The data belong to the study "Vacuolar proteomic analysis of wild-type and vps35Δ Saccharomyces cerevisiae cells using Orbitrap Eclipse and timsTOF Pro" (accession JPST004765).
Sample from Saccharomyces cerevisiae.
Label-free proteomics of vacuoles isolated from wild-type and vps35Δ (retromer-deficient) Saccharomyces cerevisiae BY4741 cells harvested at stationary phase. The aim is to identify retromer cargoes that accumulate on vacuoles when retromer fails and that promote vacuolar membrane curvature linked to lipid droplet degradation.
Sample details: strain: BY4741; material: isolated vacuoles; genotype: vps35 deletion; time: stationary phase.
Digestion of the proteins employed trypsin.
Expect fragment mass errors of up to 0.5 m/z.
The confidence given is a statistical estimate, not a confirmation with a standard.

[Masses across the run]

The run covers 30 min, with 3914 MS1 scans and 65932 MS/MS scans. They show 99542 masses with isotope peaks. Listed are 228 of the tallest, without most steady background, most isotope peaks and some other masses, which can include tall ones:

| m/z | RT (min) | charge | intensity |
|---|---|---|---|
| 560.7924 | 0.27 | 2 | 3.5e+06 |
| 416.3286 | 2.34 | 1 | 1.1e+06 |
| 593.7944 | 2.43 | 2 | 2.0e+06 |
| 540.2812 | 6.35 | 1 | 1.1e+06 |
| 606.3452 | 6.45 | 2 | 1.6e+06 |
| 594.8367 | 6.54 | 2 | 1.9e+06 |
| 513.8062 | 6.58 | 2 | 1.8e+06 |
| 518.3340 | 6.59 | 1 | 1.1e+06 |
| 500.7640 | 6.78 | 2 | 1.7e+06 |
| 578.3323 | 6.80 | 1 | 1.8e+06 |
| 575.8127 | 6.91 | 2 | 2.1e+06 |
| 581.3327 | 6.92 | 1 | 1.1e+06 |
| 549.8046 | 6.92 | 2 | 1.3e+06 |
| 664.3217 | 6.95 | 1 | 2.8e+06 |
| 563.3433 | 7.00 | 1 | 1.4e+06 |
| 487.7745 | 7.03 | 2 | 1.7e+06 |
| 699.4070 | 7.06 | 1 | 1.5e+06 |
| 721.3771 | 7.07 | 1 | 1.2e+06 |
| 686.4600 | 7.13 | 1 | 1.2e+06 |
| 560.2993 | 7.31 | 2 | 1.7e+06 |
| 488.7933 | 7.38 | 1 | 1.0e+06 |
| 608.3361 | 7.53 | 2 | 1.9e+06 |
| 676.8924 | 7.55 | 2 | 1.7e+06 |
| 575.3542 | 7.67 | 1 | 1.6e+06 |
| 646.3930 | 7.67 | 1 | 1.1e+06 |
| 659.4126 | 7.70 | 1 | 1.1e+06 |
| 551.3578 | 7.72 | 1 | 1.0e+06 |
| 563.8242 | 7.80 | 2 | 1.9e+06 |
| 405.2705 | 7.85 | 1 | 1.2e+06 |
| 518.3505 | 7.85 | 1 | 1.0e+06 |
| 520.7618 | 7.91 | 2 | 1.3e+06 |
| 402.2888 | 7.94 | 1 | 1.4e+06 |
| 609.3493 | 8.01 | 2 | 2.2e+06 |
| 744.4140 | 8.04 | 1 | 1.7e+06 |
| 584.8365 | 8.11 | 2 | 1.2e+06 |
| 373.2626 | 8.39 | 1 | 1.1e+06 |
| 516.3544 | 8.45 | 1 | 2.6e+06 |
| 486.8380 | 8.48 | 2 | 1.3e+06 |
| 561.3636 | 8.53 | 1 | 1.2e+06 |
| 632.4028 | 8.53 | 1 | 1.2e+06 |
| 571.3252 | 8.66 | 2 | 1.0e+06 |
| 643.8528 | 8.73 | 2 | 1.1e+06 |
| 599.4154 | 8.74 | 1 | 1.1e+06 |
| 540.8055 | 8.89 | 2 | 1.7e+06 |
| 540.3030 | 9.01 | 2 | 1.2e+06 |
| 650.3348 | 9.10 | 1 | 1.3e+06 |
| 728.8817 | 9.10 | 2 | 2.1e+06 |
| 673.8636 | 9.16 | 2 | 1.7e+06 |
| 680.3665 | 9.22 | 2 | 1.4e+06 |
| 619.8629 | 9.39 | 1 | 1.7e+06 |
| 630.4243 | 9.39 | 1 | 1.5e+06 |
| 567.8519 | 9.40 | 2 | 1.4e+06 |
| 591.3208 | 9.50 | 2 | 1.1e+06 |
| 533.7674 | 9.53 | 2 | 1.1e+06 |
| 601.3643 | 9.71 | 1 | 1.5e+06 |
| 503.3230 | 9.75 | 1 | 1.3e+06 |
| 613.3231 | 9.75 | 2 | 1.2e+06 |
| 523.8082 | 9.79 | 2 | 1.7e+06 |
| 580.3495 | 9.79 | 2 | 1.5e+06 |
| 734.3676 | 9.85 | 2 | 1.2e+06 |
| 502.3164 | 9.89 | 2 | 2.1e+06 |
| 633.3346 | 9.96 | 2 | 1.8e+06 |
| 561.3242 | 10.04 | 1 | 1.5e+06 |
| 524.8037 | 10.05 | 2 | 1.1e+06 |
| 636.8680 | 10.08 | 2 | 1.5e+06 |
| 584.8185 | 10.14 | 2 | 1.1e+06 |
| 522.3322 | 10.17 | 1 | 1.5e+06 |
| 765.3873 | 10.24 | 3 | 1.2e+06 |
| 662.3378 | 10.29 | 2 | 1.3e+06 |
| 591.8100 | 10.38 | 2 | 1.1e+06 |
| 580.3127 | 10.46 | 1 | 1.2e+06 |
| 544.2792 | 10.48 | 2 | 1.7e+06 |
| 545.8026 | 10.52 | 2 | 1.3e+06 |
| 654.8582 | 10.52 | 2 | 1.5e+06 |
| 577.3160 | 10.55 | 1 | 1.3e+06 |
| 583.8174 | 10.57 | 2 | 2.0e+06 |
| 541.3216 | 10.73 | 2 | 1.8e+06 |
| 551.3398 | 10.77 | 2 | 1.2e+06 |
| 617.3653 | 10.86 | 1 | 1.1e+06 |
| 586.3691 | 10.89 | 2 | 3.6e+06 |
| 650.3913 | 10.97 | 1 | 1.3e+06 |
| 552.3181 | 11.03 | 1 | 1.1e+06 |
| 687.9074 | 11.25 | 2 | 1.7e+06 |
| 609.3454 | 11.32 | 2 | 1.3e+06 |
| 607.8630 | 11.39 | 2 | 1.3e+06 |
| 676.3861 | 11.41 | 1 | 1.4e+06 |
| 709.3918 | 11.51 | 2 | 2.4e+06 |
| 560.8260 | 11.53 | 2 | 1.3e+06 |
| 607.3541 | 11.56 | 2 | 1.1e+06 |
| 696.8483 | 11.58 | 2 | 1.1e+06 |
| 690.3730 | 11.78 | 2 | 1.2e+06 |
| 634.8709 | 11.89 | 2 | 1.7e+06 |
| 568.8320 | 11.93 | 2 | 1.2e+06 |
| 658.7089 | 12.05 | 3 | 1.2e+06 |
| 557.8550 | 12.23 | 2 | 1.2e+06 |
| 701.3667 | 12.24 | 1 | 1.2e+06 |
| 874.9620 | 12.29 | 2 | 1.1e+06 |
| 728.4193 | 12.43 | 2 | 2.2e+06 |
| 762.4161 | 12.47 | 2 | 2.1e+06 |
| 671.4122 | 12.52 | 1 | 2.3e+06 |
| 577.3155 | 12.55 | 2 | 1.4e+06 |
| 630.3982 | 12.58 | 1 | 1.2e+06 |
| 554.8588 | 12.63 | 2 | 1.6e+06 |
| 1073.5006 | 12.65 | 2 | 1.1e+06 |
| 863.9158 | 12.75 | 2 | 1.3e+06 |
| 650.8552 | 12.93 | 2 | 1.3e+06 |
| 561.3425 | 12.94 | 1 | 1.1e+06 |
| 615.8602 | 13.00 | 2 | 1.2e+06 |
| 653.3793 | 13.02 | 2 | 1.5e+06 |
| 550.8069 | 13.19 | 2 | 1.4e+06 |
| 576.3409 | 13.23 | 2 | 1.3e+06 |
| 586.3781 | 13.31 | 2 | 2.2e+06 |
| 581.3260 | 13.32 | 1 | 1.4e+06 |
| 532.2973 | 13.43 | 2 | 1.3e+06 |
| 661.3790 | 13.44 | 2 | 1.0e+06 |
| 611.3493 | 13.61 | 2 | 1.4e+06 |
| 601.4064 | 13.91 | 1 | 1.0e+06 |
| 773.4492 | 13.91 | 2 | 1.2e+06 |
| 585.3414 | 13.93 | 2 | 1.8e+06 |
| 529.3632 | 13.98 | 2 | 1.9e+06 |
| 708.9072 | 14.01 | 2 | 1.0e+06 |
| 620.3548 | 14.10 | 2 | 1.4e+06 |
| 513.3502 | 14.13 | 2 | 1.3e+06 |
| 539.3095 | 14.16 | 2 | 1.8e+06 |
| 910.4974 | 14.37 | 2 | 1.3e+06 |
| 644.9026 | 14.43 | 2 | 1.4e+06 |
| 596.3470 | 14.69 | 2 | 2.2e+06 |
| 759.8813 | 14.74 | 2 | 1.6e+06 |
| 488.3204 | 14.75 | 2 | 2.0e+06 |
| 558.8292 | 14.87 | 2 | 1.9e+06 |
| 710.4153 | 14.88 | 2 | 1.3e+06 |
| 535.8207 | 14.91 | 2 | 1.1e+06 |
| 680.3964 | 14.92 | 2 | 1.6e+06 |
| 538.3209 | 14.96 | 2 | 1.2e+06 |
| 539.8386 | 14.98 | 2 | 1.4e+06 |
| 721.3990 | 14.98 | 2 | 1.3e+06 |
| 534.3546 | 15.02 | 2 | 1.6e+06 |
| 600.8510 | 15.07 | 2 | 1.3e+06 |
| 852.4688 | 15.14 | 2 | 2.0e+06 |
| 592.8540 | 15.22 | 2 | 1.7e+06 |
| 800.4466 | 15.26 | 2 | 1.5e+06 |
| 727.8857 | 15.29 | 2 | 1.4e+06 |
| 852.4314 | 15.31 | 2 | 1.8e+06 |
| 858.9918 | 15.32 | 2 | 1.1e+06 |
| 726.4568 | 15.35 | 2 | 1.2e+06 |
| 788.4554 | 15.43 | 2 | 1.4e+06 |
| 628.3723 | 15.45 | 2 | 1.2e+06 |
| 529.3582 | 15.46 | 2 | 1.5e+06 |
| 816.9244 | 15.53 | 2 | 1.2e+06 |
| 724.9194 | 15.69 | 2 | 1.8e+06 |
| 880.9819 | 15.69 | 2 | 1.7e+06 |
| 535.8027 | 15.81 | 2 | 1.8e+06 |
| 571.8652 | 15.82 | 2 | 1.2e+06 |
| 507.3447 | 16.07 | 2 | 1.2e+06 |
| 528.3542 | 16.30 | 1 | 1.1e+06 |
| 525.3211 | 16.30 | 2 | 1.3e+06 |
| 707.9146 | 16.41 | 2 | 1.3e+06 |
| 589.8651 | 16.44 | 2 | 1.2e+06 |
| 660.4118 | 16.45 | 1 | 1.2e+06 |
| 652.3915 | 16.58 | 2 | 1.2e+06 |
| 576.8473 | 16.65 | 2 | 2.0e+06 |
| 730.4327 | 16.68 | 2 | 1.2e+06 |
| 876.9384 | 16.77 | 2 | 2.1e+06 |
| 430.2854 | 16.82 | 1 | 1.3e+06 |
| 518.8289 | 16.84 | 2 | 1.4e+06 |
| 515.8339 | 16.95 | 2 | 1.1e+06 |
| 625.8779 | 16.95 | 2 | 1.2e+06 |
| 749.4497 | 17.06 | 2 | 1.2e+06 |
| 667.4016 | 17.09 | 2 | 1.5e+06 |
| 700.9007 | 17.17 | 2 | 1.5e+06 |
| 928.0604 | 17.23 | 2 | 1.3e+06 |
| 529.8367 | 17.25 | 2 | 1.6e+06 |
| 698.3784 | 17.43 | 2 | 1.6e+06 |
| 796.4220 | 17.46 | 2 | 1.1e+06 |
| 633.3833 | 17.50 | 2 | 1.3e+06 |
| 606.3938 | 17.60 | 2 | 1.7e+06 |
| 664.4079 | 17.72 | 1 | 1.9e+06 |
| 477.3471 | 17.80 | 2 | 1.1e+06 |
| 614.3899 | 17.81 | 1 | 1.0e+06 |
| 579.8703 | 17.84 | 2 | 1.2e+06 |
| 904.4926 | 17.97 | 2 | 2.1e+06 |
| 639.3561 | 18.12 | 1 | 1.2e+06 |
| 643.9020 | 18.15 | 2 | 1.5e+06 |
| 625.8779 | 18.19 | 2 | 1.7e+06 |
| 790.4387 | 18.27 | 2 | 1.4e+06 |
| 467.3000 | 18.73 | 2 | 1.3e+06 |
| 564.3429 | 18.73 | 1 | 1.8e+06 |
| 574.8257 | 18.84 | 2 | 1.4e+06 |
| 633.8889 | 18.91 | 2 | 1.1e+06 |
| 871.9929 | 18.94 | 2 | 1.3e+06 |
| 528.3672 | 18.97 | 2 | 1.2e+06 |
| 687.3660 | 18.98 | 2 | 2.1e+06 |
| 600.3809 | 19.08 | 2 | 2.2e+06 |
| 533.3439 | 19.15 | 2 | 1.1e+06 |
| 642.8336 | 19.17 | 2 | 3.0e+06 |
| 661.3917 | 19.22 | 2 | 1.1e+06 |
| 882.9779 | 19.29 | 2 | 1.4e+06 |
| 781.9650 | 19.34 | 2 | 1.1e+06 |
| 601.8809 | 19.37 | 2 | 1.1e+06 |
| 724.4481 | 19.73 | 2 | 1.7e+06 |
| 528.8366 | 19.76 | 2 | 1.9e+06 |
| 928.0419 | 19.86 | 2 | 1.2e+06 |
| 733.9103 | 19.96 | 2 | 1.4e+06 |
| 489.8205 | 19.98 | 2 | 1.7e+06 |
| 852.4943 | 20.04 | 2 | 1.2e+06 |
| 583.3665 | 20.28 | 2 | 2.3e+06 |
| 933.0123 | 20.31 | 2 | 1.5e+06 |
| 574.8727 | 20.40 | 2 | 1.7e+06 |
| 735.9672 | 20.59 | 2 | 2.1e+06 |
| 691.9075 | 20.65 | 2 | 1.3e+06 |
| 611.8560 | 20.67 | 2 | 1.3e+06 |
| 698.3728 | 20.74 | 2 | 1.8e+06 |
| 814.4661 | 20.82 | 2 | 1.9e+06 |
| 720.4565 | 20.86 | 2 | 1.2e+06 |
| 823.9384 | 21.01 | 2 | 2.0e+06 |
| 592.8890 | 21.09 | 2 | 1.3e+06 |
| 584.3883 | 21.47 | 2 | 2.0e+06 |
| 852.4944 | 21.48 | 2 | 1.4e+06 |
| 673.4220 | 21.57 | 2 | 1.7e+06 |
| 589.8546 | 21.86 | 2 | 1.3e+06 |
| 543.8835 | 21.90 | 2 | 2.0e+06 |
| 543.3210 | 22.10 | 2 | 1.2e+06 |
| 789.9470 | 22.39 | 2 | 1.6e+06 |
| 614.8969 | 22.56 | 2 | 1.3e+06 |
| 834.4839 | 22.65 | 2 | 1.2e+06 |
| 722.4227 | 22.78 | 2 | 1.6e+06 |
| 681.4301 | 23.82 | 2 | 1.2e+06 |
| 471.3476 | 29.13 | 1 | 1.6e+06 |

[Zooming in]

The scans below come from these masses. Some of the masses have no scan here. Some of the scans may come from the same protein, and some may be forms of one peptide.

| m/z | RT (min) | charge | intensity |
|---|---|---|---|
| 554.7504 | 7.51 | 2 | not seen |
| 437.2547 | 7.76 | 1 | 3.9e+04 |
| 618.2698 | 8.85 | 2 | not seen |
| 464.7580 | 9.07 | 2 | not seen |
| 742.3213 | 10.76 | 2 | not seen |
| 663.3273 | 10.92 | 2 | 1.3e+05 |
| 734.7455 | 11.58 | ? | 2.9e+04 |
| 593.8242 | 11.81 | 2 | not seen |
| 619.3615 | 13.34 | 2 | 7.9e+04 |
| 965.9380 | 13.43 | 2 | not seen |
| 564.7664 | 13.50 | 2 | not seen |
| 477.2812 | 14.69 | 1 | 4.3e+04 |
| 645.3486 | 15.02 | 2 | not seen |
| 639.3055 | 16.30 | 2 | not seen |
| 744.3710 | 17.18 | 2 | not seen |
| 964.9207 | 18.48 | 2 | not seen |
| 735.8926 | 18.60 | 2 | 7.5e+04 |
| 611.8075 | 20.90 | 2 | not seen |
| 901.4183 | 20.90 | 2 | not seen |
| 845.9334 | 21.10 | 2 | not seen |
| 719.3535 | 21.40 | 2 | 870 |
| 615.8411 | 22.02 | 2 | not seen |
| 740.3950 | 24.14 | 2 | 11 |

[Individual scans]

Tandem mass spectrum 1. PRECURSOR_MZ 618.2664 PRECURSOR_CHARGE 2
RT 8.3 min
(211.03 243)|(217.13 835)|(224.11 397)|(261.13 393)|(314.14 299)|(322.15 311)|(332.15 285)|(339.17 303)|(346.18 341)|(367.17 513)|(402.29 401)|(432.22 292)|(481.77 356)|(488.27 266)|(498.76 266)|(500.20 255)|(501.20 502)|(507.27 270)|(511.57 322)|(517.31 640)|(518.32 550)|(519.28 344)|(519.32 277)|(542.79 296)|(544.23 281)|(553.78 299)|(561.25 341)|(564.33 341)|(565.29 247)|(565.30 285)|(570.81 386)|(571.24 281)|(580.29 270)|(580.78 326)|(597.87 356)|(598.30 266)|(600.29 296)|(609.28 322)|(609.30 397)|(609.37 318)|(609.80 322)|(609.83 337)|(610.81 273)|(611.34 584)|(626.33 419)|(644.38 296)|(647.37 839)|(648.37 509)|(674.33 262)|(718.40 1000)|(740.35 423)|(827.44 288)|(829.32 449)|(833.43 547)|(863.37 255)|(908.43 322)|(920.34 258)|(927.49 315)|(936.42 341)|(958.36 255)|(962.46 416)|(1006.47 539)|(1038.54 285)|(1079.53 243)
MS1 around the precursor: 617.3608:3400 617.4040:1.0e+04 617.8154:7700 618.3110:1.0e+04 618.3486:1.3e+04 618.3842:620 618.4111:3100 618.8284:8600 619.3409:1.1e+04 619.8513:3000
Peak identities: 647.37 -> y5 | 718.40 -> y6 | 833.43 -> y7 | 962.46 -> y8 | 481.77 -> y8^2 | 553.78 -> y10^2 | 500.20 -> b5-18 | 571.24 -> b6-18 | 829.32 -> b8-18 | 958.36 -> b9-18 | 609.30 -> p-18^2
Sequence: EGSEDAEEEIK
ID confidence: very strong

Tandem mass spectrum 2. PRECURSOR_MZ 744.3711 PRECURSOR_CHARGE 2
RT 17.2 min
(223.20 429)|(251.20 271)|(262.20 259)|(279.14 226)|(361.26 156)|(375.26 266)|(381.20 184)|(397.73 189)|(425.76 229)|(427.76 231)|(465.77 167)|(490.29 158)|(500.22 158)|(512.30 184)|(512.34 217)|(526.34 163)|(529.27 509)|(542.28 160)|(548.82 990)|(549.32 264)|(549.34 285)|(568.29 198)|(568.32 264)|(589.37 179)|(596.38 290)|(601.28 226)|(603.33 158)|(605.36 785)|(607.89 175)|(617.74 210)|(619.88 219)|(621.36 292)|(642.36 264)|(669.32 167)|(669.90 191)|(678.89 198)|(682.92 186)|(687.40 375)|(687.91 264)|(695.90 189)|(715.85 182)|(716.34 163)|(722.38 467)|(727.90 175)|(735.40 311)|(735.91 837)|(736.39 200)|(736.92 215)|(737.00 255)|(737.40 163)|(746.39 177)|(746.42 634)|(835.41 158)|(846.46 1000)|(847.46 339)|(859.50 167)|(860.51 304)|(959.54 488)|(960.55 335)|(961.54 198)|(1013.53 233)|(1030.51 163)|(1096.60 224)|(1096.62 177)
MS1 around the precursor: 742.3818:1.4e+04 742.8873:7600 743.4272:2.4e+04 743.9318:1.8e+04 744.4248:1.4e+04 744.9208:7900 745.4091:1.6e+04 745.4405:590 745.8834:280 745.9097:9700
Peak identities: 375.26 -> y3 | 490.29 -> y4 | 603.33 -> y5 | 846.46 -> y7 | 959.54 -> y8 | 1096.60 -> y9 | 548.82 -> y9^2 | 605.36 -> y10^2 | 279.14 -> b2 | 529.27 -> b4 | 642.36 -> b5 | 251.20 -> a2 | 735.40 -> p-18^2 | 847.46 -> y7 13C | 960.55 -> y8 13C
Sequence: DYLHLNEIDEVK
ID confidence: very strong

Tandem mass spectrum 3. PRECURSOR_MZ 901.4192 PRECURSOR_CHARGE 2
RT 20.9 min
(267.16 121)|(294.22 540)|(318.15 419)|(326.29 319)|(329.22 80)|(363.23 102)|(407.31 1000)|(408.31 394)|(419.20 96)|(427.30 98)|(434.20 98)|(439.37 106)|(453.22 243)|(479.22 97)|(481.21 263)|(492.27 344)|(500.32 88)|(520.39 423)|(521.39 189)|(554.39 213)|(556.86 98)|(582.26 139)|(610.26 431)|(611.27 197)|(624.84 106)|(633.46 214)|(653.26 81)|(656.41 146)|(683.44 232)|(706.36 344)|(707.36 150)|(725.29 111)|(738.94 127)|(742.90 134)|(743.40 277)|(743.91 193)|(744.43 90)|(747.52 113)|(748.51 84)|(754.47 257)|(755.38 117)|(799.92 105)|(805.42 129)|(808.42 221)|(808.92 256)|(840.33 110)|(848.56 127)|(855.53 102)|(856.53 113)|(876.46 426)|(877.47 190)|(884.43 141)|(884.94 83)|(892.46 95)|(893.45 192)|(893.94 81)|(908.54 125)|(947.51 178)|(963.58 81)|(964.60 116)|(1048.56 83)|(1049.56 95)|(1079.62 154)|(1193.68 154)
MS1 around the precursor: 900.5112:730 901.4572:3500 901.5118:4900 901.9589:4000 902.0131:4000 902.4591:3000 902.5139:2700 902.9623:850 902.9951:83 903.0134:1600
Peak identities: 294.22 -> y2 | 407.31 -> y3 | 520.39 -> y4 | 633.46 -> y5 | 747.52 -> y6 | 848.56 -> y7 | 963.58 -> y8 | 742.90 -> y12^2 | 808.42 -> y13^2 | 318.15 -> b3 | 481.21 -> b4 | 610.26 -> b5 | 706.36 -> b6-18 | 453.22 -> a4 | 582.26 -> a5 | 892.46 -> p-18^2 | 521.39 -> y4 13C | 611.27 -> b5 13C
Sequence: ADMYENDDTNLILFK
ID confidence: very strong

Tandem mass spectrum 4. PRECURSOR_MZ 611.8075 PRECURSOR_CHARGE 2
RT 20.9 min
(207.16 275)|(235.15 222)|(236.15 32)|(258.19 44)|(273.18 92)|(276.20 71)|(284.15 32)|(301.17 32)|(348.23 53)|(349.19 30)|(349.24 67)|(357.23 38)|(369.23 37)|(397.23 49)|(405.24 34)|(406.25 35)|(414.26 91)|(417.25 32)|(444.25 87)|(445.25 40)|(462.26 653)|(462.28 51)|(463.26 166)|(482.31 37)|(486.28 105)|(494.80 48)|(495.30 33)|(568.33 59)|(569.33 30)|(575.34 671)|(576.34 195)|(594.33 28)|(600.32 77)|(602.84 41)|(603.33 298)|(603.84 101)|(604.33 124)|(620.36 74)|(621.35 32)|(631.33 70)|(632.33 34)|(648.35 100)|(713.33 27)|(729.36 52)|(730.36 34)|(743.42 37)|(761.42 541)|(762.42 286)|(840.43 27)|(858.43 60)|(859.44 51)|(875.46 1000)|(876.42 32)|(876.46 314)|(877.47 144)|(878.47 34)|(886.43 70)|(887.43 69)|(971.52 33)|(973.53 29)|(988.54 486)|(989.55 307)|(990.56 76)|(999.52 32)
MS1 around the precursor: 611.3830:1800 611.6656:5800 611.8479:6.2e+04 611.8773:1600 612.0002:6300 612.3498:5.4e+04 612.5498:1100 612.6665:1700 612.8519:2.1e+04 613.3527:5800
Peak identities: 276.20 -> y2 | 405.24 -> y3 | 575.34 -> y5 | 761.42 -> y6 | 875.46 -> y7 | 988.54 -> y8 | 494.80 -> y8^2 | 568.33 -> y9^2 | 235.15 -> b2 | 348.23 -> b3 | 648.35 -> b5 | 258.19 -> y2-18 | 858.43 -> y7-17 | 971.52 -> y8-17 | 631.33 -> b5-17 | 207.16 -> a2 | 620.36 -> a5 | 444.25 -> b4-18 or y4-18 | 462.26 -> y4 or b4 | 602.84 -> p-18^2 | 576.34 -> y5 13C | 632.33 -> b5-17 13C | 762.42 -> y6 13C | 876.42 -> y7 13C | 989.55 -> y8 13C
Sequence: SFINWLGEEK
ID confidence: very strong

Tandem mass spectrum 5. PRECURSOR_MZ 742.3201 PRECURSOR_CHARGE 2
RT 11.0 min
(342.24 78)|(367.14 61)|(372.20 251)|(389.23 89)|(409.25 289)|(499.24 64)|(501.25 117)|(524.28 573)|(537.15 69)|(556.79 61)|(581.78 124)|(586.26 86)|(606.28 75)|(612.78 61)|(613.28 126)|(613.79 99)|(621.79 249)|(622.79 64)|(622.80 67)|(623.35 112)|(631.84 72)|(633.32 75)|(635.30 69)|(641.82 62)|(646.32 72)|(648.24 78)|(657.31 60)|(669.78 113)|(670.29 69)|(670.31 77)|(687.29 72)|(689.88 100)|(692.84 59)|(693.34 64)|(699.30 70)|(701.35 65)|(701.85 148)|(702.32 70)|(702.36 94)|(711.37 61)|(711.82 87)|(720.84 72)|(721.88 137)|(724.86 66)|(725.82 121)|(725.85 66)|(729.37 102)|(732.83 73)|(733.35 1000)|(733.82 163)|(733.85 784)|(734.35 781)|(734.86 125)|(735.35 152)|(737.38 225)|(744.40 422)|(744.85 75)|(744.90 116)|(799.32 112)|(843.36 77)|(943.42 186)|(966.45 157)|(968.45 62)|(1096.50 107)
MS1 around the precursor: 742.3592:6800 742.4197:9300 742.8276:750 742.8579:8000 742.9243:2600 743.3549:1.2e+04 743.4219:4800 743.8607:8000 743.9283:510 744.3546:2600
Peak identities: 409.25 -> y3 | 524.28 -> y4 | 623.35 -> y5 | 737.38 -> y6 | 966.45 -> y8 | 621.79 -> y10^2 | 389.23 -> b3 | 606.28 -> y5-17 | 372.20 -> b3-17 | 501.25 -> b4-17 | 729.37 -> b6-18 | 843.36 -> b7-18 | 943.42 -> b8-17 | 733.35 -> p-18^2
Sequence: QIM[Oxidation]ENDNVDFDK
ID confidence: very strong

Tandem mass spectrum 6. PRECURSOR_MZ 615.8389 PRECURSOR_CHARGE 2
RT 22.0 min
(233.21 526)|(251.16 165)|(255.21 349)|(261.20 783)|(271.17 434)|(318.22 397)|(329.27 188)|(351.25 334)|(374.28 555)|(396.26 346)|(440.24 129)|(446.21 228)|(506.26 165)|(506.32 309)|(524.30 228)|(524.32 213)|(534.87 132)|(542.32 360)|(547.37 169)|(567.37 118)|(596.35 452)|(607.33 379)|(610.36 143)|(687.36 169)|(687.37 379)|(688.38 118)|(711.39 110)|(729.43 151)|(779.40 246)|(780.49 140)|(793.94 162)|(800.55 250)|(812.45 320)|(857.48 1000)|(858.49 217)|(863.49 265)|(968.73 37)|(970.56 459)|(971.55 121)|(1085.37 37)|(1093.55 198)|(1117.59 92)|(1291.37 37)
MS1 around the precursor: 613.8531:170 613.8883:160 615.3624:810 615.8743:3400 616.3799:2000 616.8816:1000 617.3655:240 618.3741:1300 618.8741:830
Peak identities: 524.30 -> y4 | 687.37 -> y5 | 800.55 -> y6 | 857.48 -> y7 | 970.56 -> y8 | 1117.59 -> y9 | 261.20 -> b2 | 374.28 -> b3 | 506.32 -> y4-18 | 233.21 -> a2 | 607.33 -> p-18^2 | 688.38 -> y5 13C | 858.49 -> y7 13C | 971.55 -> y8 13C
Sequence: LFLGIYYVDK
ID confidence: very strong

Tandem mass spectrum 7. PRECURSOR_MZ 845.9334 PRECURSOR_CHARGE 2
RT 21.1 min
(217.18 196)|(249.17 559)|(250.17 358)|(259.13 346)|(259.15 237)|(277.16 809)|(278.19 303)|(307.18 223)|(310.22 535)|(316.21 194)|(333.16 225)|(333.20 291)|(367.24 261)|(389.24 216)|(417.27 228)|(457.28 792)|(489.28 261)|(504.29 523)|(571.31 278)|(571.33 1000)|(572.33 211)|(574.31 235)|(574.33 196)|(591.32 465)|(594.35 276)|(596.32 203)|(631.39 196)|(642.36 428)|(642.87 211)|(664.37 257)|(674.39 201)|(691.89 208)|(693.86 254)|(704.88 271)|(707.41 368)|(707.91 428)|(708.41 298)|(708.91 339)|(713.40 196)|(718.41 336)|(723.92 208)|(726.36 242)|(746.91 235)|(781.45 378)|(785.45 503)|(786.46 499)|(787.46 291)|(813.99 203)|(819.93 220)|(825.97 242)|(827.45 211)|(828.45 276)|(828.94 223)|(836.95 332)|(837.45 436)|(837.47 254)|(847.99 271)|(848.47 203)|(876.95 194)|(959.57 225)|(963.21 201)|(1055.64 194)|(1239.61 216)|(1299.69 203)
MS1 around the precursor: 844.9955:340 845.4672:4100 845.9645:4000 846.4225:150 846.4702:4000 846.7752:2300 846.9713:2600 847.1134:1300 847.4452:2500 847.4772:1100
Peak identities: 310.22 -> y2 | 457.28 -> y3 | 571.33 -> y4 | 785.45 -> y6 | 707.41 -> y12^2 | 277.16 -> b2 | 504.29 -> b4 | 591.32 -> b5 | 259.13 -> b2-18 | 574.31 -> b5-17 | 249.17 -> a2 | 572.33 -> y4 13C
Sequence: EFINSNSLTLNFYK selected as M+1
ID confidence: moderate

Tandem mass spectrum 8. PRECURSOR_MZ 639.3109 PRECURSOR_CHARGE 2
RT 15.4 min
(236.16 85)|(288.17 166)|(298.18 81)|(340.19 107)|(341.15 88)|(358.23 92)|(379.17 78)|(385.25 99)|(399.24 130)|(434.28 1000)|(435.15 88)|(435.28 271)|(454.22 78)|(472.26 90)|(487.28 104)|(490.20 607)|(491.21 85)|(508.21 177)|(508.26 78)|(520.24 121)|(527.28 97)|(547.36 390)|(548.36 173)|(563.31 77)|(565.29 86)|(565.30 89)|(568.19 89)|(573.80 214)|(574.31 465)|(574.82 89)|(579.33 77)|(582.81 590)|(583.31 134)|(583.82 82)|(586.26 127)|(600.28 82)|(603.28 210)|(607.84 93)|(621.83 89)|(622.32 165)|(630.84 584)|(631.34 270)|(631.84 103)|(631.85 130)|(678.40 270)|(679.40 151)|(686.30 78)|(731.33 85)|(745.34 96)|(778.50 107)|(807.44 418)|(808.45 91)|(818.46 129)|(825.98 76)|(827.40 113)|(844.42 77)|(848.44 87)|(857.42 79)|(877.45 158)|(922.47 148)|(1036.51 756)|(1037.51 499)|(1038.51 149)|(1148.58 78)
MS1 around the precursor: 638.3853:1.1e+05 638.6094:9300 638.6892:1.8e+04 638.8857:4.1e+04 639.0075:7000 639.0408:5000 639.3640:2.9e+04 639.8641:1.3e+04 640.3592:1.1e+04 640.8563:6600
Peak identities: 434.28 -> y3 | 547.36 -> y4 | 678.40 -> y5 | 807.44 -> y6 | 922.47 -> y7 | 1036.51 -> y8 | 582.81 -> y9^2 | 600.28 -> b5 | 731.33 -> b6 | 844.42 -> b7 | 454.22 -> b4-17 | 583.31 -> b5-17 | 827.40 -> b7-17 | 435.15 -> y3 13C | 548.36 -> y4 13C | 679.40 -> y5 13C | 808.45 -> y6 13C | 1037.51 -> y8 13C
Sequence: LQNDEMIWTK
ID confidence: very strong

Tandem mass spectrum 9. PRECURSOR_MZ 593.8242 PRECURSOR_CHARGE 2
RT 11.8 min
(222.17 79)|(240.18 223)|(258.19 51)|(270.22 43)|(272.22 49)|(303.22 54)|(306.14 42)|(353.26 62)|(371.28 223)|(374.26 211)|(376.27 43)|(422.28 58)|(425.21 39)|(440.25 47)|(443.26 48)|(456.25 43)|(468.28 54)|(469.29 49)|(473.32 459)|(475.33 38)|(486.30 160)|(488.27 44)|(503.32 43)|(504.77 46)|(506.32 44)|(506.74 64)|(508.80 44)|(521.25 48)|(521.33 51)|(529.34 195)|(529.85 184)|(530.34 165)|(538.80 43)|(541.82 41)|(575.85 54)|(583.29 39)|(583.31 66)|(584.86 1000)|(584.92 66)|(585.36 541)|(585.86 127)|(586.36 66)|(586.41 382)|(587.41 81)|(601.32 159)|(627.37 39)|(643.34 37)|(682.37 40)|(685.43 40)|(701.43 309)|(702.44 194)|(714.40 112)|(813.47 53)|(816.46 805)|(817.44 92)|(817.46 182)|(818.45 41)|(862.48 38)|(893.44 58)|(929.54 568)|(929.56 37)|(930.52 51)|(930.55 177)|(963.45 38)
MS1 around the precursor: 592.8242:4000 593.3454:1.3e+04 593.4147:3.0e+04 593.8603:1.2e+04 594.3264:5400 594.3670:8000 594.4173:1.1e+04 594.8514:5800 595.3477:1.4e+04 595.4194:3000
Peak identities: 303.22 -> y2 | 374.26 -> y3 | 473.32 -> y4 | 586.41 -> y5 | 701.43 -> y6 | 816.46 -> y7 | 929.54 -> y8 | 529.34 -> y9^2 | 258.19 -> b2 | 371.28 -> b3 | 486.30 -> b4 | 601.32 -> b5 | 714.40 -> b6 | 813.47 -> b7 | 240.18 -> b2-18 | 353.26 -> b3-18 | 468.28 -> b4-18 | 583.31 -> b5-18 | 584.86 -> p-18^2 | 587.41 -> y5 13C | 817.44 -> y7 13C
Sequence: EKLDDIVAQR
ID confidence: very strong

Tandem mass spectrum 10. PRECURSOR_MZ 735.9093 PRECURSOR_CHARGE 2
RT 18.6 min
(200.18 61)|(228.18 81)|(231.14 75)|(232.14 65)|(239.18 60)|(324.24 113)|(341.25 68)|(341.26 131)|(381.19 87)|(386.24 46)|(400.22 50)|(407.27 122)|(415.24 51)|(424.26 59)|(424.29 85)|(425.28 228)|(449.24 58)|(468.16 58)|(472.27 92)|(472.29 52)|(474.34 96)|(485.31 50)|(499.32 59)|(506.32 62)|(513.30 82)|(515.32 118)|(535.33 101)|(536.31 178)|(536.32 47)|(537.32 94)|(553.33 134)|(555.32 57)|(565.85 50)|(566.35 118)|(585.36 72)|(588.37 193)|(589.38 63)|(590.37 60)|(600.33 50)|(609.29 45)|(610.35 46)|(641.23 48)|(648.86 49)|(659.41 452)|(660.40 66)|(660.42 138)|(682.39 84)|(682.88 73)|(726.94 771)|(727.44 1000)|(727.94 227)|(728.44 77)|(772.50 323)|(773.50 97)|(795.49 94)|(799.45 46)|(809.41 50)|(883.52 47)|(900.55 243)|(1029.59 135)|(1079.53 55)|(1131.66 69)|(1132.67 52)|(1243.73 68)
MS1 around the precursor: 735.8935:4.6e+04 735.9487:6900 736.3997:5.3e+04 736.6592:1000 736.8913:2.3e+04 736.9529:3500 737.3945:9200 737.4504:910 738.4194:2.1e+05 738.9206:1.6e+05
Peak identities: 474.34 -> y4 | 588.37 -> y5 | 659.41 -> y6 | 772.50 -> y7 | 900.55 -> y8 | 1029.59 -> y9 | 515.32 -> y9^2 | 565.85 -> y10^2 | 1243.73 -> y11 | 228.18 -> b2 | 341.26 -> b3 | 324.24 -> b3-17 | 424.29 -> b4-18 | 425.28 -> b4-17 | 553.33 -> b5-18 | 682.39 -> b6-17 | 795.49 -> b7-17 | 200.18 -> a2 | 726.94 -> p-18^2 | 589.38 -> y5 13C | 660.40 -> y6 13C | 773.50 -> y7 13C
Sequence: QVITEQIANDLVK
ID confidence: very strong

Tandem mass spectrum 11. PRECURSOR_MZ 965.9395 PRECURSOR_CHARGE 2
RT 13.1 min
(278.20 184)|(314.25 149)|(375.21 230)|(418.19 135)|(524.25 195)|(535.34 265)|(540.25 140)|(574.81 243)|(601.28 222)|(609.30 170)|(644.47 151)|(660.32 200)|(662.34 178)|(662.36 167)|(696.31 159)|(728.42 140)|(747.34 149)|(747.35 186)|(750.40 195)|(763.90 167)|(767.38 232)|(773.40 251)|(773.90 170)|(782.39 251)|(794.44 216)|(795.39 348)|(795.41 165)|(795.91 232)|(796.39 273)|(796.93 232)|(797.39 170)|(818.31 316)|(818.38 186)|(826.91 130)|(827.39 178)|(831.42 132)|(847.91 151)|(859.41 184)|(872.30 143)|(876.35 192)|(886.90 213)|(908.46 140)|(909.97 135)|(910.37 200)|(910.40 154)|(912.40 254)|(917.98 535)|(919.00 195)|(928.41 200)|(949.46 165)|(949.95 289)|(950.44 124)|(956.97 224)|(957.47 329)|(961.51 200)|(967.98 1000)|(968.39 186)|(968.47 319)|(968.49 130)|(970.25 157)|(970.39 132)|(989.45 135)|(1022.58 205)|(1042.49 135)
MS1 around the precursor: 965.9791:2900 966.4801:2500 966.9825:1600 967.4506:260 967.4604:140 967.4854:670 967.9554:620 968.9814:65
Peak identities: 278.20 -> y2 | 609.30 -> y5 | 696.31 -> y6 | 795.39 -> y7 | 908.46 -> y8 | 773.40 -> y14^2 | 859.41 -> y16^2 | 910.37 -> b9 | 375.21 -> y3-18 | 540.25 -> b6-17 | 644.47 -> y11^2 or b7 | 956.97 -> p-18^2
Sequence: NVGDNGSHELIVSSEDMK
ID confidence: very strong

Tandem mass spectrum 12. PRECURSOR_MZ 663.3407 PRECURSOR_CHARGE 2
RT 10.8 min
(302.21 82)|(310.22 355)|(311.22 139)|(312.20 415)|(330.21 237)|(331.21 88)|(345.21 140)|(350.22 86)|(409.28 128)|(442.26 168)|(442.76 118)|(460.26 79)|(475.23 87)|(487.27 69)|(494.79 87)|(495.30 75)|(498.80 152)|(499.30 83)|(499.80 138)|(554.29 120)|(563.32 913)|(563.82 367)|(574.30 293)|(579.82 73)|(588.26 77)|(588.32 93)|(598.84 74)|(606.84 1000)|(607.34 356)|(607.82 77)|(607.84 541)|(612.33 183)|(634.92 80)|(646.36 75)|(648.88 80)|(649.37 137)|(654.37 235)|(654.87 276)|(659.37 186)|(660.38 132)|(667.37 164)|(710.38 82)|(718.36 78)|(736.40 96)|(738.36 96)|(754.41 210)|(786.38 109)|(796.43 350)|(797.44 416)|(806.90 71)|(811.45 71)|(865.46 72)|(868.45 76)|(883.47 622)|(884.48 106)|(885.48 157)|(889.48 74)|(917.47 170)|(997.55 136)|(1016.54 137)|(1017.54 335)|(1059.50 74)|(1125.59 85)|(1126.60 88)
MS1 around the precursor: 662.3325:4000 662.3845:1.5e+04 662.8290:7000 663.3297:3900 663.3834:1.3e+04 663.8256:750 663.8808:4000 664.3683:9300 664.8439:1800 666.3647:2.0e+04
Peak identities: 310.22 -> y2 | 409.28 -> y3 | 659.37 -> y5 | 796.43 -> y6 | 883.47 -> y7 | 442.26 -> y7^2 | 498.80 -> y8^2 | 1125.59 -> y9 | 563.32 -> y9^2 | 606.84 -> y10^2 | 330.21 -> b3 | 667.37 -> b6 | 754.41 -> b7 | 917.47 -> b8 | 1016.54 -> b9 | 554.29 -> y4-18 | 865.46 -> y7-18 | 312.20 -> b3-18 | 649.37 -> b6-18 | 736.40 -> b7-18 | 302.21 -> a3 | 889.48 -> a8 | 654.37 -> p-18^2 | 884.48 -> y7 13C
Sequence: LSEISHSYVYK
ID confidence: very strong

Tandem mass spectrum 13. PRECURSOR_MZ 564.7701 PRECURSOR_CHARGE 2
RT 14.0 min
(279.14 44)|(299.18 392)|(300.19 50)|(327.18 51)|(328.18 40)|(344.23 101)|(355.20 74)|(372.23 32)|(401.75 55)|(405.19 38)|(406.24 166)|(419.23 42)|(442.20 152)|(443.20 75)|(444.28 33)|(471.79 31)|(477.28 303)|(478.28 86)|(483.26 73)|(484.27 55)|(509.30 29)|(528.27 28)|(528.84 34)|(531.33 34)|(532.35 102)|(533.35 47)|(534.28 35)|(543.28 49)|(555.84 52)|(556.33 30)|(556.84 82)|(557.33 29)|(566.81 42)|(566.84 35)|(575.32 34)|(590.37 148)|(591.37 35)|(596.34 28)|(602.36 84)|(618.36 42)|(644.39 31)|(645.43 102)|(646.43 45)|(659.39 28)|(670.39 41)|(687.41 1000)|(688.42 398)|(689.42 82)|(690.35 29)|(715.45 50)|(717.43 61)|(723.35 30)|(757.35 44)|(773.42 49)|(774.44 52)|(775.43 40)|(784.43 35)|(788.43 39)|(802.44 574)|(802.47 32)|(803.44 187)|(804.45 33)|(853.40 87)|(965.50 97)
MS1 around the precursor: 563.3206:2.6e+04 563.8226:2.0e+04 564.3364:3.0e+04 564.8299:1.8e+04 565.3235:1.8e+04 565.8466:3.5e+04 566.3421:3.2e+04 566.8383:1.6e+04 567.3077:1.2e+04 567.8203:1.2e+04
Peak identities: 406.24 -> y4 | 477.28 -> y5 | 590.37 -> y6 | 687.41 -> y7 | 344.23 -> y7^2 | 802.44 -> y8 | 965.50 -> y9 | 327.18 -> b2 | 442.20 -> b3 | 723.35 -> b6 | 670.39 -> y7-17 | 784.43 -> y8-18 | 299.18 -> a2 | 478.28 -> y5 13C | 591.37 -> y6 13C | 688.42 -> y7 13C
Sequence: YYDPLASSGR
ID confidence: very strong

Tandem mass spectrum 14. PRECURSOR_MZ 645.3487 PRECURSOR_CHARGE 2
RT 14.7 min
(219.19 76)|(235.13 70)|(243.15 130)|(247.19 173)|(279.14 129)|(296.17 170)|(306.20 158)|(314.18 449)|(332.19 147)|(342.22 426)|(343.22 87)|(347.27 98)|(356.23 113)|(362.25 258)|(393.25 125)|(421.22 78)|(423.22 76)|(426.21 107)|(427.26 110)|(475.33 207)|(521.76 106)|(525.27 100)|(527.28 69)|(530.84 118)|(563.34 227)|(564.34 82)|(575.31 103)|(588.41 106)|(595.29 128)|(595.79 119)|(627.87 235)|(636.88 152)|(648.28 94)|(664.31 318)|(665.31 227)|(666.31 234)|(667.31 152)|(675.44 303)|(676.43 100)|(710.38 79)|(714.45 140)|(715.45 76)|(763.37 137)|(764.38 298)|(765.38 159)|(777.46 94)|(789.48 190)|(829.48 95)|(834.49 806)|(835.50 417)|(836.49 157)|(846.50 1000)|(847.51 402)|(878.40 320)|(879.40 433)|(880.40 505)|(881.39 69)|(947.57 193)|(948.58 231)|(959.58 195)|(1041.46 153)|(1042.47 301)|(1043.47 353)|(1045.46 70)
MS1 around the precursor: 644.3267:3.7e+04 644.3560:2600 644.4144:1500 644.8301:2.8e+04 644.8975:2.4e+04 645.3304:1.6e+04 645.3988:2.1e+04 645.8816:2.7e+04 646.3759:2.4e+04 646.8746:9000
Peak identities: no assignments
Sequence: unidentified

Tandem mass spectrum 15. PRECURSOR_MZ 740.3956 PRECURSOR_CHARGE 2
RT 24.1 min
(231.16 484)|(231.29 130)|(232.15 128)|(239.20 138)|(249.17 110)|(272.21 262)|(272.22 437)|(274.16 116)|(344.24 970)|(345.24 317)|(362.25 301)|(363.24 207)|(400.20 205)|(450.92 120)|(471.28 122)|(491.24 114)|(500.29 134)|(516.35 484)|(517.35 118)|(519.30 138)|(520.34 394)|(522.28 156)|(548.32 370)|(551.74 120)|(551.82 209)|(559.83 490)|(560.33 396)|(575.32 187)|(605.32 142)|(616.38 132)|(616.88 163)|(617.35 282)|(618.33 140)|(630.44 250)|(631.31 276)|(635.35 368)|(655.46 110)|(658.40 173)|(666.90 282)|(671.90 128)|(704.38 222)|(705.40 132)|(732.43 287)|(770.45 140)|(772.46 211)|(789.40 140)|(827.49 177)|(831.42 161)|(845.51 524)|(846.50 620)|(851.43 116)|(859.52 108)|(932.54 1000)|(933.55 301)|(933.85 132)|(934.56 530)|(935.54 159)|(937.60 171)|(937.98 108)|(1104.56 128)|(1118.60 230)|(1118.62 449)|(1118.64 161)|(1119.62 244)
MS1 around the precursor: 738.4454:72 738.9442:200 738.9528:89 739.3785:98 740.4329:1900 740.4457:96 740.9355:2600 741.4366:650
Peak identities: 516.35 -> y4 | 845.51 -> y7 | 932.54 -> y8 | 1118.62 -> y9 | 559.83 -> y9^2 | 616.38 -> y10^2 | 666.90 -> y11^2 | 249.17 -> b2 | 362.25 -> b3 | 548.32 -> b4 | 635.35 -> b5 | 851.43 -> b7 | 827.49 -> y7-18 | 231.16 -> b2-18 | 344.24 -> b3-18 | 617.35 -> b5-18 | 704.38 -> b6-18 | 520.34 -> a4 | 517.35 -> y4 13C | 618.33 -> b5-18 13C | 705.40 -> b6-18 13C | 933.55 -> y8 13C
Sequence: FTIWSSEIDLIR
ID confidence: very strong

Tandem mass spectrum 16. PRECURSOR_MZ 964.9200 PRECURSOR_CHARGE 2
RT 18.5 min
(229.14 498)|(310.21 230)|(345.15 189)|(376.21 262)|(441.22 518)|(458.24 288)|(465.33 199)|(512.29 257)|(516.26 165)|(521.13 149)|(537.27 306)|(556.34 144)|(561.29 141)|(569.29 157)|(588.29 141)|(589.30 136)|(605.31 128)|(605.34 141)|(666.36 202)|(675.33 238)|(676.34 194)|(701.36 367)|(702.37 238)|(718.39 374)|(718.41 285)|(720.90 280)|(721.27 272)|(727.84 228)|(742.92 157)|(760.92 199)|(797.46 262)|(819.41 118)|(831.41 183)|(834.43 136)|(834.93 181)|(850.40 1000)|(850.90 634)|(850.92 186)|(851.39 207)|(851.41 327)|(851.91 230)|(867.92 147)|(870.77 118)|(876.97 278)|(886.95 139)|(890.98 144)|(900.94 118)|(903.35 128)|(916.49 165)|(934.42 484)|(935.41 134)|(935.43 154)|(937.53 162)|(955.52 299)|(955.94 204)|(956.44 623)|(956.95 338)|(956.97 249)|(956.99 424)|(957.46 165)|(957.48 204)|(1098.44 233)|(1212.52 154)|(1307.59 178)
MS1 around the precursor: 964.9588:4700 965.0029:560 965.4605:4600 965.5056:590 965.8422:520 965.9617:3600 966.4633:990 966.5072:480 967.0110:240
Peak identities: 675.33 -> y5 | 934.42 -> y8 | 850.40 -> y14^2 | 900.94 -> y15^2 | 458.24 -> b4 | 605.34 -> b5 | 718.39 -> b6 | 1307.59 -> y11-17 | 441.22 -> b4-17 | 701.36 -> b6-17 | 310.21 -> y2 or b3-17 | 588.29 -> y4 or b5-17 | 955.94 -> p-18^2 | 935.41 -> y8 13C
Sequence: QTPMFLNYGSDSDYYK
ID confidence: very strong

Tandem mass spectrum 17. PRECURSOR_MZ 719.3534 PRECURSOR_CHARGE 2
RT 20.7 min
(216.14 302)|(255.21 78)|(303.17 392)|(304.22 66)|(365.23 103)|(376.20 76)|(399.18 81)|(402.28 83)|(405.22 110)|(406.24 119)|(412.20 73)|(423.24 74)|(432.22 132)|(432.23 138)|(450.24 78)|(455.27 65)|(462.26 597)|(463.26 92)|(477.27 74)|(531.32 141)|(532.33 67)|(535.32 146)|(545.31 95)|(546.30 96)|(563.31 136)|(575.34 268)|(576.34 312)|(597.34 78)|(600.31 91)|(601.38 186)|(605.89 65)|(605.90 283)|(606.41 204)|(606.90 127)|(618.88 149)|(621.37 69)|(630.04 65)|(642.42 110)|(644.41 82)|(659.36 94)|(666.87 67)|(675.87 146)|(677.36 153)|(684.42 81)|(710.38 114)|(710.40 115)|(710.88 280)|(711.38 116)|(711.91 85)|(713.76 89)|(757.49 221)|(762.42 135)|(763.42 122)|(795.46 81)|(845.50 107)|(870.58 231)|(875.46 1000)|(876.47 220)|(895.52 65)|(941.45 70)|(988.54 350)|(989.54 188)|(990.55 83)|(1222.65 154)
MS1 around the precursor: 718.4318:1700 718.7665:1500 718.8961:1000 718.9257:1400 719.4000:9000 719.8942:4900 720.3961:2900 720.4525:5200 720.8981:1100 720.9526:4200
Against scan 4, the neutral mass is about 215.09 Da heavier. Shared peaks include scan 4's y3, y5, y7 and y8. Shifted by that mass, divided by the ion's charge: scan 4's b2 to 450.24 (b4 here), b3 to 563.31 (b5 here), y9^2 to 675.87 (y11^2 here).
Peak identities: 405.22 -> y3 | 462.26 -> y4 | 575.34 -> y5 | 875.46 -> y7 | 988.54 -> y8 | 1222.65 -> y10 | 675.87 -> y11^2 | 216.14 -> b2 | 303.17 -> b3 | 450.24 -> b4 | 563.31 -> b5 | 677.36 -> b6 | 666.87 -> y11-18^2 | 432.23 -> b4-18 | 545.31 -> b5-18 | 546.30 -> b5-17 | 659.36 -> b6-18 | 845.50 -> b7-18 | 535.32 -> a5 | 710.40 -> p-18^2 | 463.26 -> y4 13C | 876.47 -> y7 13C | 989.54 -> y8 13C
Sequence: SQSFINWLGEEK
ID confidence: very strong

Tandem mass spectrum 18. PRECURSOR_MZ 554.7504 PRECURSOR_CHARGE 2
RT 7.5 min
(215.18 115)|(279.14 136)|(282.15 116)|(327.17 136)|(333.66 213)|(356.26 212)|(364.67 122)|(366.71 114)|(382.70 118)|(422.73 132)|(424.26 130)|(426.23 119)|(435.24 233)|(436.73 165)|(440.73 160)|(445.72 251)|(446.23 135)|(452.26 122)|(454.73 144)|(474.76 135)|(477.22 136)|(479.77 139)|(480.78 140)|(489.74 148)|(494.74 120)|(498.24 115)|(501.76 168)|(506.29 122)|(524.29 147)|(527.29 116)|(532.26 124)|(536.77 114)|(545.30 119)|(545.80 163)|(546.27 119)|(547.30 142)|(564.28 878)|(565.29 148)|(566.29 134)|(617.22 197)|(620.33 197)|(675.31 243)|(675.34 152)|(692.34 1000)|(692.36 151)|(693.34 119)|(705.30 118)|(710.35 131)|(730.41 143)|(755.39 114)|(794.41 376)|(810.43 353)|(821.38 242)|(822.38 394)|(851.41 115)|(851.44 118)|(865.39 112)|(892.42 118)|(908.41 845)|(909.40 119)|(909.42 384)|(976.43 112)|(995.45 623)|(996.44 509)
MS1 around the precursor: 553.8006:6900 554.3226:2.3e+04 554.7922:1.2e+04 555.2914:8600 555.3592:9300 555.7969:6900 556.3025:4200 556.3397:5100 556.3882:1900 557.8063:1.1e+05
Peak identities: 435.24 -> y3 | 564.28 -> y4 | 692.34 -> y5 | 821.38 -> y6 | 908.41 -> y7 | 454.73 -> y7^2 | 995.45 -> y8 | 498.24 -> y8^2 | 545.30 -> b5 | 675.31 -> y5-17 | 527.29 -> b5-18 | 545.80 -> p-18^2 | 565.29 -> y4 13C | 909.40 -> y7 13C
Sequence: LSSEQEEMR
ID confidence: very strong

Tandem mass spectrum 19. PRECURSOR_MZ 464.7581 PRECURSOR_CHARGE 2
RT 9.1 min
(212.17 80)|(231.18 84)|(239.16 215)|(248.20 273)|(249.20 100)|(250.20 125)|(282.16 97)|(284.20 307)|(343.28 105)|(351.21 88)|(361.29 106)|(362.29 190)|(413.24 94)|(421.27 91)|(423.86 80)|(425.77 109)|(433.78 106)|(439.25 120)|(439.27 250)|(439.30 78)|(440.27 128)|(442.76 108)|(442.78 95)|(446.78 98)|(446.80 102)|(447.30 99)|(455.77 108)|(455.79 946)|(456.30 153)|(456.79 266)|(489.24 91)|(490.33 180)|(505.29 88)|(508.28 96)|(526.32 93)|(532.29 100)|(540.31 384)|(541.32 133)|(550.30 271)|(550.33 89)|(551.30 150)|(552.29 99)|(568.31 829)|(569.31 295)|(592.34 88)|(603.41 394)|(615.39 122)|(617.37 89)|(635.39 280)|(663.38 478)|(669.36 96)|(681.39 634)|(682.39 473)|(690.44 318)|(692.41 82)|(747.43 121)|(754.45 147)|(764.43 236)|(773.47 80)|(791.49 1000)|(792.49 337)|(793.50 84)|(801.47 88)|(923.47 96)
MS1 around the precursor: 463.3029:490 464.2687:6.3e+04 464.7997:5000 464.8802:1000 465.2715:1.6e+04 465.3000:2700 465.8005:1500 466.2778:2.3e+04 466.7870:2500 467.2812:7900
Peak identities: 248.20 -> y2 | 361.29 -> y3 | 490.33 -> y4 | 603.41 -> y5 | 690.44 -> y6 | 791.49 -> y7 | 239.16 -> b2 | 439.27 -> b4 | 568.31 -> b5 | 681.39 -> b6 | 231.18 -> y2-17 | 343.28 -> y3-18 | 773.47 -> y7-18 | 421.27 -> b4-18 | 550.30 -> b5-18 | 663.38 -> b6-18 | 764.43 -> b7-18 | 455.79 -> p-18^2 | 569.31 -> b5 13C | 792.49 -> y7 13C
Sequence: HTSLELTK
ID confidence: very strong

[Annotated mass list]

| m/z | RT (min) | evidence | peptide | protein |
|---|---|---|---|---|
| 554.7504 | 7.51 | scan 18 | LSSEQEEMR | SAC3 |
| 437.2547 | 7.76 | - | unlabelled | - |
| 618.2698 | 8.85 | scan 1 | EGSEDAEEEIK | VPS51 |
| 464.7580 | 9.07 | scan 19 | HTSLELTK | ILS1 |
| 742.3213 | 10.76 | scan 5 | QIM[Oxidation]ENDNVDFDK | YCL012C |
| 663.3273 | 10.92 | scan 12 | LSEISHSYVYK | SAC3 |
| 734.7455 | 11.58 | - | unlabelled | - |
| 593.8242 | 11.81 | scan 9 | EKLDDIVAQR | USA1 |
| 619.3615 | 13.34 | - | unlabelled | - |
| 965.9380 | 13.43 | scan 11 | NVGDNGSHELIVSSEDMK | SIL1 |
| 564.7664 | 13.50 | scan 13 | YYDPLASSGR | STU2 |
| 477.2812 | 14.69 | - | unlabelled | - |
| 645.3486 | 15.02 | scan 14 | unlabelled | - |
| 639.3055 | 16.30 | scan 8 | LQNDEMIWTK | STU2 |
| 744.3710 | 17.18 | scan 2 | DYLHLNEIDEVK | USA1 |
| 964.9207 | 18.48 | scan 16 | QTPMFLNYGSDSDYYK | USA1 |
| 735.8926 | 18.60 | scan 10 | QVITEQIANDLVK | SAC3 |
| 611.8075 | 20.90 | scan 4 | SFINWLGEEK | SEC53 |
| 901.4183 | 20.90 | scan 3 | ADMYENDDTNLILFK | SIL1 |
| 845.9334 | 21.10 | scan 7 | EFINSNSLTLNFYK selected as M+1 (uncertain) | USA1, if the peptide is right |
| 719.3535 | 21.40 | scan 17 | SQSFINWLGEEK | SEC53 |
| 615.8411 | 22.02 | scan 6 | LFLGIYYVDK | SCW10 |
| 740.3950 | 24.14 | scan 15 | FTIWSSEIDLIR | USA1 |

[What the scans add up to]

- Scans 2, 9, 15 and 16: 4 peptides of U1 SNP1-associating protein 1 (USA1, Q03714). These scans cover residues 12-23, 205-220, 594-605 and 785-794 of its 838 residues. Scan 7 may belong here too.
- Scans 3 and 11: 2 peptides of Nucleotide exchange factor SIL1 (SIL1, Q08199). These scans cover residues 101-118 and 296-310 of its 421 residues.
- Scans 4 and 17: 2 peptides of Phosphomannomutase (SEC53, P07283). These scans cover residues 91-102 of its 254 residues.
- Scans 8 and 13: 2 peptides of Protein STU2 (STU2, P46675). These scans cover residues 445-454 and 671-680 of its 888 residues.
- Scans 10, 12 and 18: 3 peptides of Nuclear mRNA export protein SAC3 (SAC3, P46674). These scans cover residues 692-700, 724-736 and 1067-1077 of its 1301 residues.